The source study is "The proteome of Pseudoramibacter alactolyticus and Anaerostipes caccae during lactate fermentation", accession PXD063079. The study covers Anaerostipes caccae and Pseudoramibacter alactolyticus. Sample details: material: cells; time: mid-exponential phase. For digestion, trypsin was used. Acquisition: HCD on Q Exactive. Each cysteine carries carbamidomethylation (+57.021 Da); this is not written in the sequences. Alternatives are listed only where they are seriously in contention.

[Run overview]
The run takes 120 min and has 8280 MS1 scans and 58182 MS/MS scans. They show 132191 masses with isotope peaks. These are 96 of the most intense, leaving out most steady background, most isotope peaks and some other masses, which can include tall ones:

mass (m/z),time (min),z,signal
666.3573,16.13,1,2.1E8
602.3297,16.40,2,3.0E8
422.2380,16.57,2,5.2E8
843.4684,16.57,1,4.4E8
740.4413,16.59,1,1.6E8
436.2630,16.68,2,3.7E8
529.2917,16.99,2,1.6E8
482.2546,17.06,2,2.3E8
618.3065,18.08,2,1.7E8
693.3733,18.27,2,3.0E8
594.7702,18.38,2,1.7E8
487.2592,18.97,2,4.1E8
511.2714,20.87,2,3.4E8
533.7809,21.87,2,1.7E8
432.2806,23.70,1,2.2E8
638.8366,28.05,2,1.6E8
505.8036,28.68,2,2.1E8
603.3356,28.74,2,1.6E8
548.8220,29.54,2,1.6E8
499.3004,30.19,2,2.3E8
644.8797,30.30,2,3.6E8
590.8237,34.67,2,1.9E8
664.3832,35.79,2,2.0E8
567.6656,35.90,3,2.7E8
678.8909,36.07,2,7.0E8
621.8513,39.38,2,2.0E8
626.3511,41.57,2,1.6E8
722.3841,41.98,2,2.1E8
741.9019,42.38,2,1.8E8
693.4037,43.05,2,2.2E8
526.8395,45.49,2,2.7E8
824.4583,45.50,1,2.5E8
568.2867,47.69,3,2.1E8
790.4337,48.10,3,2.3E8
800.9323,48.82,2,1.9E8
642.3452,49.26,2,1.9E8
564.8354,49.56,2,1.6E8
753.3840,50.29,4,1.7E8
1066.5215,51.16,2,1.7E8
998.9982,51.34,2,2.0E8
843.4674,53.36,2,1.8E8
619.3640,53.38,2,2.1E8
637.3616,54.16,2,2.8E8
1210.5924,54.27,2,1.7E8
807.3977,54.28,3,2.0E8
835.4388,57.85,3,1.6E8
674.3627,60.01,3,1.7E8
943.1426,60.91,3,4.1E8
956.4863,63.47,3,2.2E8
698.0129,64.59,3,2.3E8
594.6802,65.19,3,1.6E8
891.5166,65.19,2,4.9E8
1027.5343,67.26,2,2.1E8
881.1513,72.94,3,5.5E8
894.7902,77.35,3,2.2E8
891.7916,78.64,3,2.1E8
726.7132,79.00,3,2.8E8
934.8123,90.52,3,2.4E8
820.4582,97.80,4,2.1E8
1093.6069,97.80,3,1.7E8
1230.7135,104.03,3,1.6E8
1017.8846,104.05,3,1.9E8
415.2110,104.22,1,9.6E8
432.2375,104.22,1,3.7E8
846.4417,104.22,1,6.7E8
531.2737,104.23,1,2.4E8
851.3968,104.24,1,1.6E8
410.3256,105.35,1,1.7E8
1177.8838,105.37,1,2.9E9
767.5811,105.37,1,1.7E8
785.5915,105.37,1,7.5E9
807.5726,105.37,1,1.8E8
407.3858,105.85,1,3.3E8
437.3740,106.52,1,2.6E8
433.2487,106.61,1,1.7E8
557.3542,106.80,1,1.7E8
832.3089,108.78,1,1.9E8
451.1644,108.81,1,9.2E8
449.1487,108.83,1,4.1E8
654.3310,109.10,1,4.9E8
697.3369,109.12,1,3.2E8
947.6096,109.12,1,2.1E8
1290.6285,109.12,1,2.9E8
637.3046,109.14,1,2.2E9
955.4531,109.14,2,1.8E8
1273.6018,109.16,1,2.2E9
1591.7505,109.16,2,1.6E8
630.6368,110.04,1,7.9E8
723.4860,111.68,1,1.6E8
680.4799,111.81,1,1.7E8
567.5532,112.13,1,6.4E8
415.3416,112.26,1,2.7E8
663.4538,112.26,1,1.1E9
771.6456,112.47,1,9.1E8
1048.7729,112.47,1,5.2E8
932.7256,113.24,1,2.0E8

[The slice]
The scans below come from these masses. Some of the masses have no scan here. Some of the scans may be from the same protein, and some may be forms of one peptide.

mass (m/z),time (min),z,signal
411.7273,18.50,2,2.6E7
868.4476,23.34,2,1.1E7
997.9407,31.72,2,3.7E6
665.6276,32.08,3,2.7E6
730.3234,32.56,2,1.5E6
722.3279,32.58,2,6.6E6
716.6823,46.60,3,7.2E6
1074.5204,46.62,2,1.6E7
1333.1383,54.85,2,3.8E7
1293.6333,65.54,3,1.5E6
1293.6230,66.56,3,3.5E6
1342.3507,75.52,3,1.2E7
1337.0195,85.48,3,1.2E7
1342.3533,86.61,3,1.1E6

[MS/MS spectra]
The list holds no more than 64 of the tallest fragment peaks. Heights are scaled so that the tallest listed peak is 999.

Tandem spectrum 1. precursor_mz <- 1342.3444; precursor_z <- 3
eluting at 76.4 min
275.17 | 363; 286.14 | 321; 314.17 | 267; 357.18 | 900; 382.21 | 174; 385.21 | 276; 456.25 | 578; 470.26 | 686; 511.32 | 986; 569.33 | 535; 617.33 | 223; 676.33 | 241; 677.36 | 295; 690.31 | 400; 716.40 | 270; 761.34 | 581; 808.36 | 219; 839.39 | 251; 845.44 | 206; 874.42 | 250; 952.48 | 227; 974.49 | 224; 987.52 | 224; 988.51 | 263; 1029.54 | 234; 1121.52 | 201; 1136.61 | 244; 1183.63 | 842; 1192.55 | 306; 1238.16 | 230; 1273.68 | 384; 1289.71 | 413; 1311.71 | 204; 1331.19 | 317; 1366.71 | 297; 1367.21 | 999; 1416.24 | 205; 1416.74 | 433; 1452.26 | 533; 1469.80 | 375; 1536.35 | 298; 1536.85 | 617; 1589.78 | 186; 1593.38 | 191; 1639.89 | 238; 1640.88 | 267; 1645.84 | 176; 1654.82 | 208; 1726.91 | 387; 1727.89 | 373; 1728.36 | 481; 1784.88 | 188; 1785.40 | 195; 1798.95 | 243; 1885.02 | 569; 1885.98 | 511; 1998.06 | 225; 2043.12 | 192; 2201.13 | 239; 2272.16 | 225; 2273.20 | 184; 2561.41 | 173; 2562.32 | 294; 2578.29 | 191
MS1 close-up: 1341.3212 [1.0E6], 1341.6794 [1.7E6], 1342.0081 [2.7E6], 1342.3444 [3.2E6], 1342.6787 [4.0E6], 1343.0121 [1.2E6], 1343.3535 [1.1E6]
Ranking: {"VDVAALFEEM[Oxidation]AVADAGFATTISASGLGTKPVLIAGNEDQK isolated at M+2": "99%"}
Protein: Acyl-CoA dehydrogenase, C-terminal domain protein (HMP0721_1528, E6MHP3)
Matched peaks:
275.17: y2
286.14: int DVA
314.17: b3
357.18: int DVAA
385.21: b4
456.25: b5
569.33: b6
690.31: y6
716.40: b7
761.34: y7
845.44: b8
874.42: y8
974.49: b9
987.52: y9
1121.52: b10
1183.63: y11
1192.55: b11
1238.16: y25^2+
1273.68: y26^2+
1311.71: y12
1331.19: y27^2+
1366.71: y28^2+
1367.21: y28^2+ 13C
1416.24: y29^2+
1416.74: y29^2+ 13C
1469.80: y14
1589.78: y32^2+
1639.89: y16
1726.91: y17
1727.89: y34^2+
1885.02: y19
1998.06: y20

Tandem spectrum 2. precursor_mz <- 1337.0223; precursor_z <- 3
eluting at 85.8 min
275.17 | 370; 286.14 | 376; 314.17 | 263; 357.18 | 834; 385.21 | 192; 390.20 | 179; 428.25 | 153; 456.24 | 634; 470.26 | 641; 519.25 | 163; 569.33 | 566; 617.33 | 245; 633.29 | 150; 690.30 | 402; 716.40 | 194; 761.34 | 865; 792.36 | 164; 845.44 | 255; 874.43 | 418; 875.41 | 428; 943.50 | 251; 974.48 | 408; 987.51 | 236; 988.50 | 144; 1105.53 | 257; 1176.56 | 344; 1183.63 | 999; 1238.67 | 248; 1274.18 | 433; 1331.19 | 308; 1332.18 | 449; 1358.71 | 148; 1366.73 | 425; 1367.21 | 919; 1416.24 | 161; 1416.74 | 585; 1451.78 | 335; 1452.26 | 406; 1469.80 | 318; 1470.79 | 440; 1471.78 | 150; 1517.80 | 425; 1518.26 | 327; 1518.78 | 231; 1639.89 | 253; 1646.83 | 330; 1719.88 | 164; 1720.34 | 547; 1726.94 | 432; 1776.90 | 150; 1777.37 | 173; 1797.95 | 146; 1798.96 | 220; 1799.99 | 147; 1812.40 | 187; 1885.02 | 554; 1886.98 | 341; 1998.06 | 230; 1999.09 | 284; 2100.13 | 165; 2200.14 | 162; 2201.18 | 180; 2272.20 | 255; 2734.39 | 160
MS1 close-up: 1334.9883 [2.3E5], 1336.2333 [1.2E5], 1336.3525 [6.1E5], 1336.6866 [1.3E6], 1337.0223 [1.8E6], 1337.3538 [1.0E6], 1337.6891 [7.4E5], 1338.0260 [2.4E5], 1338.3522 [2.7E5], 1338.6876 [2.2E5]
Ranking: {"VDVAALFEEMAVADAGFATTISASGLGTKPVLIAGNEDQK isolated at M+2": "99%"}
Protein: Acyl-CoA dehydrogenase, C-terminal domain protein (HMP0721_1528, E6MHP3)
Matched peaks:
275.17: y2
286.14: int DVA
314.17: b3
357.18: int DVAA
385.21: b4
390.20: y3
428.25: a5
456.24: b5
519.25: y4
569.33: b6
633.29: y5
690.30: y6
716.40: b7
761.34: y7
845.44: b8
874.43: y8
974.48: b9
987.51: y9
1105.53: b10
1176.56: b11
1183.63: y11
1331.19: y27^2+
1366.73: y28^2+
1416.24: y29^2+
1416.74: y29^2+ 13C
1451.78: y30^2+
1452.26: b30-H2O^2+
1469.80: y14
1470.79: y14 13C
1639.89: y16
1719.88: y34^2+
1726.94: y17
1797.95: y18
1798.96: y18 13C
1885.02: y19
1998.06: y20
2200.14: y22

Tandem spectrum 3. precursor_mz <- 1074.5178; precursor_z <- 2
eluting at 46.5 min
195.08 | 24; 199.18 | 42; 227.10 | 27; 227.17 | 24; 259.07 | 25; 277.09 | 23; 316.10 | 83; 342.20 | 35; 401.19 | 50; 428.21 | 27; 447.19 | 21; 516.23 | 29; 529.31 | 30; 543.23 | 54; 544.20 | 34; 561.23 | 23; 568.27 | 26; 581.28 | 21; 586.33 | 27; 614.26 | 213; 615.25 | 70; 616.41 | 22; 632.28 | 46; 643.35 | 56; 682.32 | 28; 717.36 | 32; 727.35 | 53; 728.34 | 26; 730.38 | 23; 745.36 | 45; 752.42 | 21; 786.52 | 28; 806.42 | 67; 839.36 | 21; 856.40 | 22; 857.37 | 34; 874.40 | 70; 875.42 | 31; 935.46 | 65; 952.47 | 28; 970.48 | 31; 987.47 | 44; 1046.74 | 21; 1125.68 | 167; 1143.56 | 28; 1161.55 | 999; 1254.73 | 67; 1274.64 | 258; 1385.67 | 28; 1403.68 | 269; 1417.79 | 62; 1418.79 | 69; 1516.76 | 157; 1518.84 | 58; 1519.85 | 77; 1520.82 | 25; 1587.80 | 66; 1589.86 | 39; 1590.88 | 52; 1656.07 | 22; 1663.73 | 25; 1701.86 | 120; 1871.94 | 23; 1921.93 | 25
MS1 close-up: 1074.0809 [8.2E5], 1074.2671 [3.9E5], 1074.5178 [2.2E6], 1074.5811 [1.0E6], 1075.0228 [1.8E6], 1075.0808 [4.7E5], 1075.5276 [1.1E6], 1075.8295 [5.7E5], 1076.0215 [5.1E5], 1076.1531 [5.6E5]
Ranking: {"EM[Oxidation]GLNALEIPEEYGGPGLSR": "99%"}
Protein: Acyl-CoA dehydrogenase, C-terminal domain protein (HMP0721_1528, E6MHP3)
Matched peaks:
227.10: int PE
259.07: b2-H2O
277.09: b2
316.10: b3-H2O
428.21: int NALE
447.19: b4
529.31: y5
543.23: b5-H2O
544.20: b5-NH3
561.23: b5
568.27: b6-CH4SO
581.28: y11^2+
586.33: y6
614.26: b6-H2O
615.25: b6-NH3
632.28: b6
643.35: y7
717.36: a7
727.35: b7-H2O
728.34: b7-NH3
745.36: b7
806.42: y8
856.40: b8-H2O
857.37: b8-NH3
874.40: b8
935.46: y9
987.47: b9
1143.56: y11-H2O
1161.55: y11
1274.64: y12
1385.67: y13-H2O
1403.68: y13
1516.76: y14
1587.80: y15
1701.86: y16
1871.94: y18

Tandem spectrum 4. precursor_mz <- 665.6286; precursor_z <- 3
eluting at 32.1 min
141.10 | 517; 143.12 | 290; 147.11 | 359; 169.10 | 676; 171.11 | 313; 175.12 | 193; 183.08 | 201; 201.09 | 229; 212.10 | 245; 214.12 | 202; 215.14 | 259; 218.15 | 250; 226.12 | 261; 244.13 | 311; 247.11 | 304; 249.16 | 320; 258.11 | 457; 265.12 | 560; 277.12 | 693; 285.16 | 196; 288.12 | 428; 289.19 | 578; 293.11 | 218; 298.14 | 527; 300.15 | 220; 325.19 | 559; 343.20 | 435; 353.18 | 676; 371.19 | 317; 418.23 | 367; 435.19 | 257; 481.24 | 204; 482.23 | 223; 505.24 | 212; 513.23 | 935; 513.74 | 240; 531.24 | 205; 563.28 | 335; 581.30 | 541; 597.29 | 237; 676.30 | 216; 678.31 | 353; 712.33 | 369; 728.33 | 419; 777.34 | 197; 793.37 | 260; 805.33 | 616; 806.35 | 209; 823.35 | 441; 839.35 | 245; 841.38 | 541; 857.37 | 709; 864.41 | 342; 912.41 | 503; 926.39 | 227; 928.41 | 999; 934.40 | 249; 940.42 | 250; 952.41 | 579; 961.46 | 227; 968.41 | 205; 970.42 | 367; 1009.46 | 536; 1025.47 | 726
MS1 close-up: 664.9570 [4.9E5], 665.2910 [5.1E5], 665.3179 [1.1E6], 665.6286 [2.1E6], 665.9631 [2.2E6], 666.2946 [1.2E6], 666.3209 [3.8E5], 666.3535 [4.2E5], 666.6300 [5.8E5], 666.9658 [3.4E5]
Ranking: {"EYDKTGEFPAEM[Oxidation]YEAAK": "99%"}
Protein: Acyl-CoA dehydrogenase, C-terminal domain protein (HMP0721_1528, E6MHP3)
Matched peaks:
147.11: y1
218.15: y2
265.12: a2
288.12: int TGE
289.19: y3
293.11: b2
298.14: int PAE
418.23: y4
435.19: int TGEF
481.24: y9-CH4SO^2+
513.23: y9^2+
563.28: y5-H2O
581.30: y5
676.30: b6-H2O
728.33: y6
793.37: y7-CH4SO
805.33: b7-H2O
823.35: b7
839.35: y7-H2O
857.37: y7
864.41: y8-CH4SO
928.41: y8
952.41: b8-H2O
961.46: y9-CH4SO
970.42: b8
1025.47: y9

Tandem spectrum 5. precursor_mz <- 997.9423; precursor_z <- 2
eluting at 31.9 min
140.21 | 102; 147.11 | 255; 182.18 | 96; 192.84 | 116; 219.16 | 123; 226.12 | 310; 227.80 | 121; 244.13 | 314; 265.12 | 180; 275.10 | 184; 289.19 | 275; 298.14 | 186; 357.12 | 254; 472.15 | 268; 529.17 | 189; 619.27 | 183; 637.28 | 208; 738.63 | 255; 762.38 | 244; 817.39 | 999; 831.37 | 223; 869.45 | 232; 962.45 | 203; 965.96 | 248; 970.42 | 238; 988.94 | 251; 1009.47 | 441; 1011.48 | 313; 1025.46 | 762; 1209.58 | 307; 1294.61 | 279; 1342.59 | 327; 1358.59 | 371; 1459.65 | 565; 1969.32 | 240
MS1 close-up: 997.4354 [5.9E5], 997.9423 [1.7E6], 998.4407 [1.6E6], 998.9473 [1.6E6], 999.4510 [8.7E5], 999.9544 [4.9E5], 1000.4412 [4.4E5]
The same neutral mass as scan 4, at another charge and at about the same time. Recurring here: that scan's b8, y1, y3 and y9.
Ranking: {"EYDKTGEFPAEM[Oxidation]YEAAK": "90%"}
Protein: Acyl-CoA dehydrogenase, C-terminal domain protein (HMP0721_1528, E6MHP3)
Matched peaks:
147.11: y1
265.12: a2
275.10: b2-H2O
289.19: y3
298.14: int PAE
619.27: b5-H2O
637.28: b5
970.42: b8
988.94: precursor-H2O^2+
1025.46: y9
1358.59: y12
1459.65: y13

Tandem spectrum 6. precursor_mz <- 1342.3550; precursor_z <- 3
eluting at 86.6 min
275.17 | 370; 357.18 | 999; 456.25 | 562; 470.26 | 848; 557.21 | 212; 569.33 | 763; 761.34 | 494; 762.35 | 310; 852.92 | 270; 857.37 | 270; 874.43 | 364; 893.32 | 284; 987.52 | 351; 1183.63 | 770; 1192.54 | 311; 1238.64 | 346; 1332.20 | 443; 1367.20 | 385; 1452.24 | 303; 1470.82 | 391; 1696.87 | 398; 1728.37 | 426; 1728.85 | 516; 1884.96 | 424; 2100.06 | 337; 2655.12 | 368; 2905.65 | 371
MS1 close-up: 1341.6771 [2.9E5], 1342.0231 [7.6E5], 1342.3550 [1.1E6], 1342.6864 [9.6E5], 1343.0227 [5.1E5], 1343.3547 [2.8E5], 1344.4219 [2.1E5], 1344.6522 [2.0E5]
Ranking: {"VDVAALFEEM[Oxidation]AVADAGFATTISASGLGTKPVLIAGNEDQK isolated at M+2": "60%"}
Protein: Acyl-CoA dehydrogenase, C-terminal domain protein (HMP0721_1528, E6MHP3), if the peptide is right
Matched peaks:
275.17: y2
357.18: int DVAA
456.25: b5
569.33: b6
761.34: y7
874.43: y8
987.52: y9
1183.63: y11
1192.54: b11

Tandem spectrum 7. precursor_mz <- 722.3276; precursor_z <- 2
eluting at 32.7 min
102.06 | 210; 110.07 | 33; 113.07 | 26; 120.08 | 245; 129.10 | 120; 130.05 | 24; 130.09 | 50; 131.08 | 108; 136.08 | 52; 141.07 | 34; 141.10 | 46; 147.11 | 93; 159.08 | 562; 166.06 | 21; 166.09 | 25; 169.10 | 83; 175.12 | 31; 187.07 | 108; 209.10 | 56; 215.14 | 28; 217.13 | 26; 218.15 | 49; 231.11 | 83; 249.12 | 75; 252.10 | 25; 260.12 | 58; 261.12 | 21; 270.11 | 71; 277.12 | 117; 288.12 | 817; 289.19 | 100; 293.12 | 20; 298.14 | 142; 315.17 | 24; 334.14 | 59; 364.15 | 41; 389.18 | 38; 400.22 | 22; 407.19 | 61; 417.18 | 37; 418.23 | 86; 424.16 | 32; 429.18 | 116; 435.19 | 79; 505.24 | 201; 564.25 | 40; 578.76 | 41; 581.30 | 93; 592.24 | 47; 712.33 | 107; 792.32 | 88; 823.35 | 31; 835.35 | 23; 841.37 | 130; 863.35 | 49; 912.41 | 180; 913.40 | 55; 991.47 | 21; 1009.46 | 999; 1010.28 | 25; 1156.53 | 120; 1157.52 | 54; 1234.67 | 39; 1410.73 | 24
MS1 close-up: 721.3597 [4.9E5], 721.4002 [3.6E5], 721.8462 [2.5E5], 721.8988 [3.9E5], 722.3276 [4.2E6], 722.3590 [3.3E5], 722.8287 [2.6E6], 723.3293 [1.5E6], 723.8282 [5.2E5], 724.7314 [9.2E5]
Compared with scan 4, the neutral mass is about 551.22 Da lighter. The peaks in common include that scan's y1, y2, y3, y4 and y5.
Ranking: {"TGEFPAEMYEAAK": "99%"}
Protein: Acyl-CoA dehydrogenase, C-terminal domain protein (HMP0721_1528, E6MHP3)
Matched peaks:
102.06: imm(E)
120.08: imm(F)
129.10: y1-H2O
130.09: y1-NH3
131.08: a2
136.08: imm(Y)
141.07: b2-H2O
141.10: int PA-CO
147.11: y1
159.08: b2
169.10: int PA
187.07: int GE
218.15: y2
249.12: int EF-CO
260.12: a3
270.11: b3-H2O
277.12: int EF
288.12: b3
289.19: y3
293.12: int YE
298.14: int PAE
334.14: int GEF
364.15: int YEA
400.22: y4-H2O
407.19: a4
417.18: b4-H2O
418.23: y4
424.16: int EMY
429.18: int PAEM
435.19: b4
505.24: y9^2+
578.76: y10^2+
581.30: y5
712.33: y6
841.37: y7
863.35: b8
912.41: y8
991.47: y9-H2O
1009.46: y9
1156.53: y10

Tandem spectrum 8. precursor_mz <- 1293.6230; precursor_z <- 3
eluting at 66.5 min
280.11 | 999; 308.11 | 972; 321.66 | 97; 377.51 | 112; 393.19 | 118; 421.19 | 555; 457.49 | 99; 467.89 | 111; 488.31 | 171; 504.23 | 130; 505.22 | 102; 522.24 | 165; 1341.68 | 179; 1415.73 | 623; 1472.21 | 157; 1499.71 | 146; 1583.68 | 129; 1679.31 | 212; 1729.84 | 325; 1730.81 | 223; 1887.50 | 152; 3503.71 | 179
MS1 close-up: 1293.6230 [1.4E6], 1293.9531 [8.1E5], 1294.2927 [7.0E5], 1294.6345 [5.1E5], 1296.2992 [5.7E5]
Ranking: {"CFITN[Deamidated]GGIADFYCITALTDKEAPGTHGMSIFLVEK isolated at M+1": "55%", "CFITNGGIADFYCITALTDKEAPGTHGMSIFLVEK isolated at M+2": "5%"}
Protein: Acyl-CoA dehydrogenase, C-terminal domain protein (HMP0721_1528, E6MHP3), if the peptide is right
Matched peaks, assuming the first:
280.11: a2
308.11: b2
393.19: a3
421.19: b3
488.31: y4
504.23: b4-H2O
522.24: b4
1415.73: y13
1472.21: y26^2+

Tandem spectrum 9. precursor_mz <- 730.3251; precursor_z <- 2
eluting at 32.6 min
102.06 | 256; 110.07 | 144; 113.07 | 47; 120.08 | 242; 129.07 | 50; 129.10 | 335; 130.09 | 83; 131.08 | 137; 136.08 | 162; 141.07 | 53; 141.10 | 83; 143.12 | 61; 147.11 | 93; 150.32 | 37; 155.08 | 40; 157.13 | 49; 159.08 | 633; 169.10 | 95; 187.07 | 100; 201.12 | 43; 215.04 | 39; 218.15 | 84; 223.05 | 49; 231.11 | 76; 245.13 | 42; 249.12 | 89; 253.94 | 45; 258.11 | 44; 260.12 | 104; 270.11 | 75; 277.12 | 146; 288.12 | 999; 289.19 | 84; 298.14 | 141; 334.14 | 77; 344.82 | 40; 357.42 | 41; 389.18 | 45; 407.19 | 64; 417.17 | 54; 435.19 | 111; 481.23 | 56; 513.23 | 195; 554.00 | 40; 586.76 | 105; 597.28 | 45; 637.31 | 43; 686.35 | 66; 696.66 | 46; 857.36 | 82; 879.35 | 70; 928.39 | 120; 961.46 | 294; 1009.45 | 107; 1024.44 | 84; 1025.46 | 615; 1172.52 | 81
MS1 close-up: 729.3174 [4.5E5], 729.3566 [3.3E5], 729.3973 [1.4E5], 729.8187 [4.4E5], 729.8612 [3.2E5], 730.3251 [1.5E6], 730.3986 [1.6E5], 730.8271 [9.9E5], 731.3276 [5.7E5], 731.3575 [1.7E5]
Compared with scan 7, the neutral mass is about 16.00 Da heavier. The peaks in common include scan 7's b2, b3, b4, y1, y2 and y3. Shifted by that mass, divided by the ion's charge: that scan's b8 to 879.35, y7 to 857.36, y9 to 1025.46, y9^2+ to 513.23, y10 to 1172.52.
Ranking: {"TGEFPAEM[Oxidation]YEAAK": "99%"}
Protein: Acyl-CoA dehydrogenase, C-terminal domain protein (HMP0721_1528, E6MHP3)
Matched peaks:
102.06: imm(E)
120.08: imm(F)
129.10: y1-H2O
130.09: y1-NH3
131.08: a2
136.08: imm(Y)
141.07: b2-H2O
141.10: int PA-CO
147.11: y1
159.08: b2
169.10: int PA
187.07: int GE
201.12: y2-NH3
218.15: y2
245.13: int FP
249.12: int EF-CO
260.12: a3
270.11: b3-H2O
277.12: int EF
288.12: b3
289.19: y3
298.14: int PAE
334.14: int GEF
407.19: a4
417.17: b4-H2O
435.19: b4
481.23: y9-CH4SO^2+
513.23: y9^2+
586.76: y10^2+
857.36: y7
879.35: b8
961.46: y9-CH4SO
1025.46: y9
1172.52: y10

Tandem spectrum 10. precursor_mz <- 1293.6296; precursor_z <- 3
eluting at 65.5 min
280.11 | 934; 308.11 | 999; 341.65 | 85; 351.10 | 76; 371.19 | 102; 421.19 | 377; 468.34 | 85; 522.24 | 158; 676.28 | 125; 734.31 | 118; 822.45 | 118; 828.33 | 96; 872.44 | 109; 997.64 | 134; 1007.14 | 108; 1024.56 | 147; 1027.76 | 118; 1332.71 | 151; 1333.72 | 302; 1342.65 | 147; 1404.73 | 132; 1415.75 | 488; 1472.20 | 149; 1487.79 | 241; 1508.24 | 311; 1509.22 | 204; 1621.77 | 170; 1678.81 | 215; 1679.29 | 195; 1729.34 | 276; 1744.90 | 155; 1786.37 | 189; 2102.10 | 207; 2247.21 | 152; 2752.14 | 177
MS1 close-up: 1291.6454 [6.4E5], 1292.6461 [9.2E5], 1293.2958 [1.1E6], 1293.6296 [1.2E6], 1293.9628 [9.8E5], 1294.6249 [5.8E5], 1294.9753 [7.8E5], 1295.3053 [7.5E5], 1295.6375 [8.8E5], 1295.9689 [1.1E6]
Ranking: {"CFITN[Deamidated]GGIADFYCITALTDKEAPGTHGMSIFLVEK isolated at M+1": "45%", "CFITNGGIADFYCITALTDKEAPGTHGMSIFLVEK isolated at M+2": "10%"}
Protein: Acyl-CoA dehydrogenase, C-terminal domain protein (HMP0721_1528, E6MHP3), if the peptide is right
Matched peaks, assuming the first:
280.11: a2
308.11: b2
421.19: b3
522.24: b4
676.28: b6-H2O
872.44: y16^2+
1415.75: y13
1472.20: y26^2+
1678.81: y31^2+
1729.34: y32^2+

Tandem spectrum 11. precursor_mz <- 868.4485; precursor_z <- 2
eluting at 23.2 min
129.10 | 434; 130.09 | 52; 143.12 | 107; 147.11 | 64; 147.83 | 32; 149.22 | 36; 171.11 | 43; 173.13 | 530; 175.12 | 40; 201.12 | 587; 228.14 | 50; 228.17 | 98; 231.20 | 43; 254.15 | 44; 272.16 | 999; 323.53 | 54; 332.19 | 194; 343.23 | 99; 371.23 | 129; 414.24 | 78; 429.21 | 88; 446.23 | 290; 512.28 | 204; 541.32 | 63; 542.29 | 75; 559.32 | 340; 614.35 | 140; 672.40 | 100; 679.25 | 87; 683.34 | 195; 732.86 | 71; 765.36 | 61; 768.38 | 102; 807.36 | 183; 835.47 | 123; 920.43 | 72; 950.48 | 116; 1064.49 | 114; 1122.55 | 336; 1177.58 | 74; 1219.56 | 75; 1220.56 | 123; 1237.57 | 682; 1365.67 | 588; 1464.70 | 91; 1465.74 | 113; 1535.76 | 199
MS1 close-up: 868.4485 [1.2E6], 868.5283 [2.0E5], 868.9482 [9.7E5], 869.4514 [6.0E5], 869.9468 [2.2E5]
Ranking: {"TVAVKDGDDYILNGQK": "99%"}
Protein: Acyl-CoA dehydrogenase, C-terminal domain protein (HMP0721_1528, E6MHP3)
Matched peaks:
129.10: y1-H2O
130.09: y1-NH3
143.12: int VA-CO
147.11: y1
171.11: int VA
173.13: a2
201.12: b2
228.14: int LN
228.17: int VK
254.15: b3-H2O
272.16: b3
332.19: y3
343.23: a4
371.23: b4
414.24: int AVKD
429.21: y4-NH3
446.23: y4
542.29: y5-NH3
559.32: y5
614.35: b6
672.40: y6
683.34: y12^2+
732.86: y13^2+
768.38: y14^2+
835.47: y7
950.48: y8
1064.49: b10
1122.55: y10
1177.58: b11
1219.56: y11-H2O
1220.56: y11-NH3
1237.57: y11
1365.67: y12
1535.76: y14

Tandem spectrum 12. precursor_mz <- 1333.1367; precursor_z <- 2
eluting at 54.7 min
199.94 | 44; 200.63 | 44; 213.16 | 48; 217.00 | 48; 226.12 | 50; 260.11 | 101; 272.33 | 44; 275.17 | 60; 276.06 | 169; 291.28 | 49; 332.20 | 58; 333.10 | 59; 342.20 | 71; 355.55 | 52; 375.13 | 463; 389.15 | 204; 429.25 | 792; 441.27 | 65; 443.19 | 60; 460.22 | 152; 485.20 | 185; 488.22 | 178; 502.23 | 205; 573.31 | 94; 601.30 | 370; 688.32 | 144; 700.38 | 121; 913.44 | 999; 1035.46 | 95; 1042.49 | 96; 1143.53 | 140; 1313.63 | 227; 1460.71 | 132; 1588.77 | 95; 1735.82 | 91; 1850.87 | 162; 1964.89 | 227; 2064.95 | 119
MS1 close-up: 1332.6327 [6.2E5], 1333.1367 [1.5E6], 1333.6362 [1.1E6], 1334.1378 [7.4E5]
Ranking: {"VCDILVN[Deamidated]GGFGAFGLTEPGAGSDPGAGK isolated at M+1": "90%"}
Protein: Acyl-CoA dehydrogenase, C-terminal domain protein (HMP0721_1528, E6MHP3)
Matched peaks:
213.16: int LV
226.12: int PGA
260.11: b2
275.17: y3
276.06: int CD
332.20: y4
342.20: int DIL
375.13: b3
389.15: int CDI
429.25: y5
441.27: int DILV
460.22: a4
485.20: int PGAGSD
488.22: b4
502.23: int CDIL
573.31: a5
601.30: b5
688.32: y8
700.38: b6
913.44: y11
1042.49: y12
1143.53: y13
1313.63: y15
1460.71: y16
1588.77: y18
1735.82: y19
1964.89: y22

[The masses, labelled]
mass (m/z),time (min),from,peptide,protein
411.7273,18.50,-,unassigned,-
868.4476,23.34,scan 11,TVAVKDGDDYILNGQK,"Acyl-CoA dehydrogenase, C-terminal domain protein (E6MHP3)"
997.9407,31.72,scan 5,EYDKTGEFPAEM[Oxidation]YEAAK,"Acyl-CoA dehydrogenase, C-terminal domain protein (E6MHP3)"
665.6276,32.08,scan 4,EYDKTGEFPAEM[Oxidation]YEAAK,"Acyl-CoA dehydrogenase, C-terminal domain protein (E6MHP3)"
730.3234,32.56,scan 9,TGEFPAEM[Oxidation]YEAAK,"Acyl-CoA dehydrogenase, C-terminal domain protein (E6MHP3)"
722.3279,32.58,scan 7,TGEFPAEMYEAAK,"Acyl-CoA dehydrogenase, C-terminal domain protein (E6MHP3)"
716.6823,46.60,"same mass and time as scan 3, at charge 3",EM[Oxidation]GLNALEIPEEYGGPGLSR,"Acyl-CoA dehydrogenase, C-terminal domain protein (E6MHP3)"
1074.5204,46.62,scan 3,EM[Oxidation]GLNALEIPEEYGGPGLSR,"Acyl-CoA dehydrogenase, C-terminal domain protein (E6MHP3)"
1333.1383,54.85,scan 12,VCDILVN[Deamidated]GGFGAFGLTEPGAGSDPGAGK isolated at M+1,"Acyl-CoA dehydrogenase, C-terminal domain protein (E6MHP3)"
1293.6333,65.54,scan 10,CFITN[Deamidated]GGIADFYCITALTDKEAPGTHGMSIFLVEK isolated at M+1 (only a guess),"Acyl-CoA dehydrogenase, C-terminal domain protein (E6MHP3), if the peptide is right"
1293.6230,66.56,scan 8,CFITN[Deamidated]GGIADFYCITALTDKEAPGTHGMSIFLVEK isolated at M+1 (uncertain),"Acyl-CoA dehydrogenase, C-terminal domain protein (E6MHP3), if the peptide is right"
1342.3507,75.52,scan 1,VDVAALFEEM[Oxidation]AVADAGFATTISASGLGTKPVLIAGNEDQK isolated at M+2,"Acyl-CoA dehydrogenase, C-terminal domain protein (E6MHP3)"
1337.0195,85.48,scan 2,VDVAALFEEMAVADAGFATTISASGLGTKPVLIAGNEDQK isolated at M+2,"Acyl-CoA dehydrogenase, C-terminal domain protein (E6MHP3)"
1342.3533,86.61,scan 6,VDVAALFEEM[Oxidation]AVADAGFATTISASGLGTKPVLIAGNEDQK isolated at M+2 (uncertain),"Acyl-CoA dehydrogenase, C-terminal domain protein (E6MHP3), if the peptide is right"

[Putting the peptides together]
- Scans 1, 2, 3, 4, 5, 7, 9, 11 and 12: 6 peptides of Acyl-CoA dehydrogenase, C-terminal domain protein (HMP0721_1528, E6MHP3). These scans cover residues 30-106 and 109-152 of its 380 residues. Scans 6, 8 and 10 may belong here too.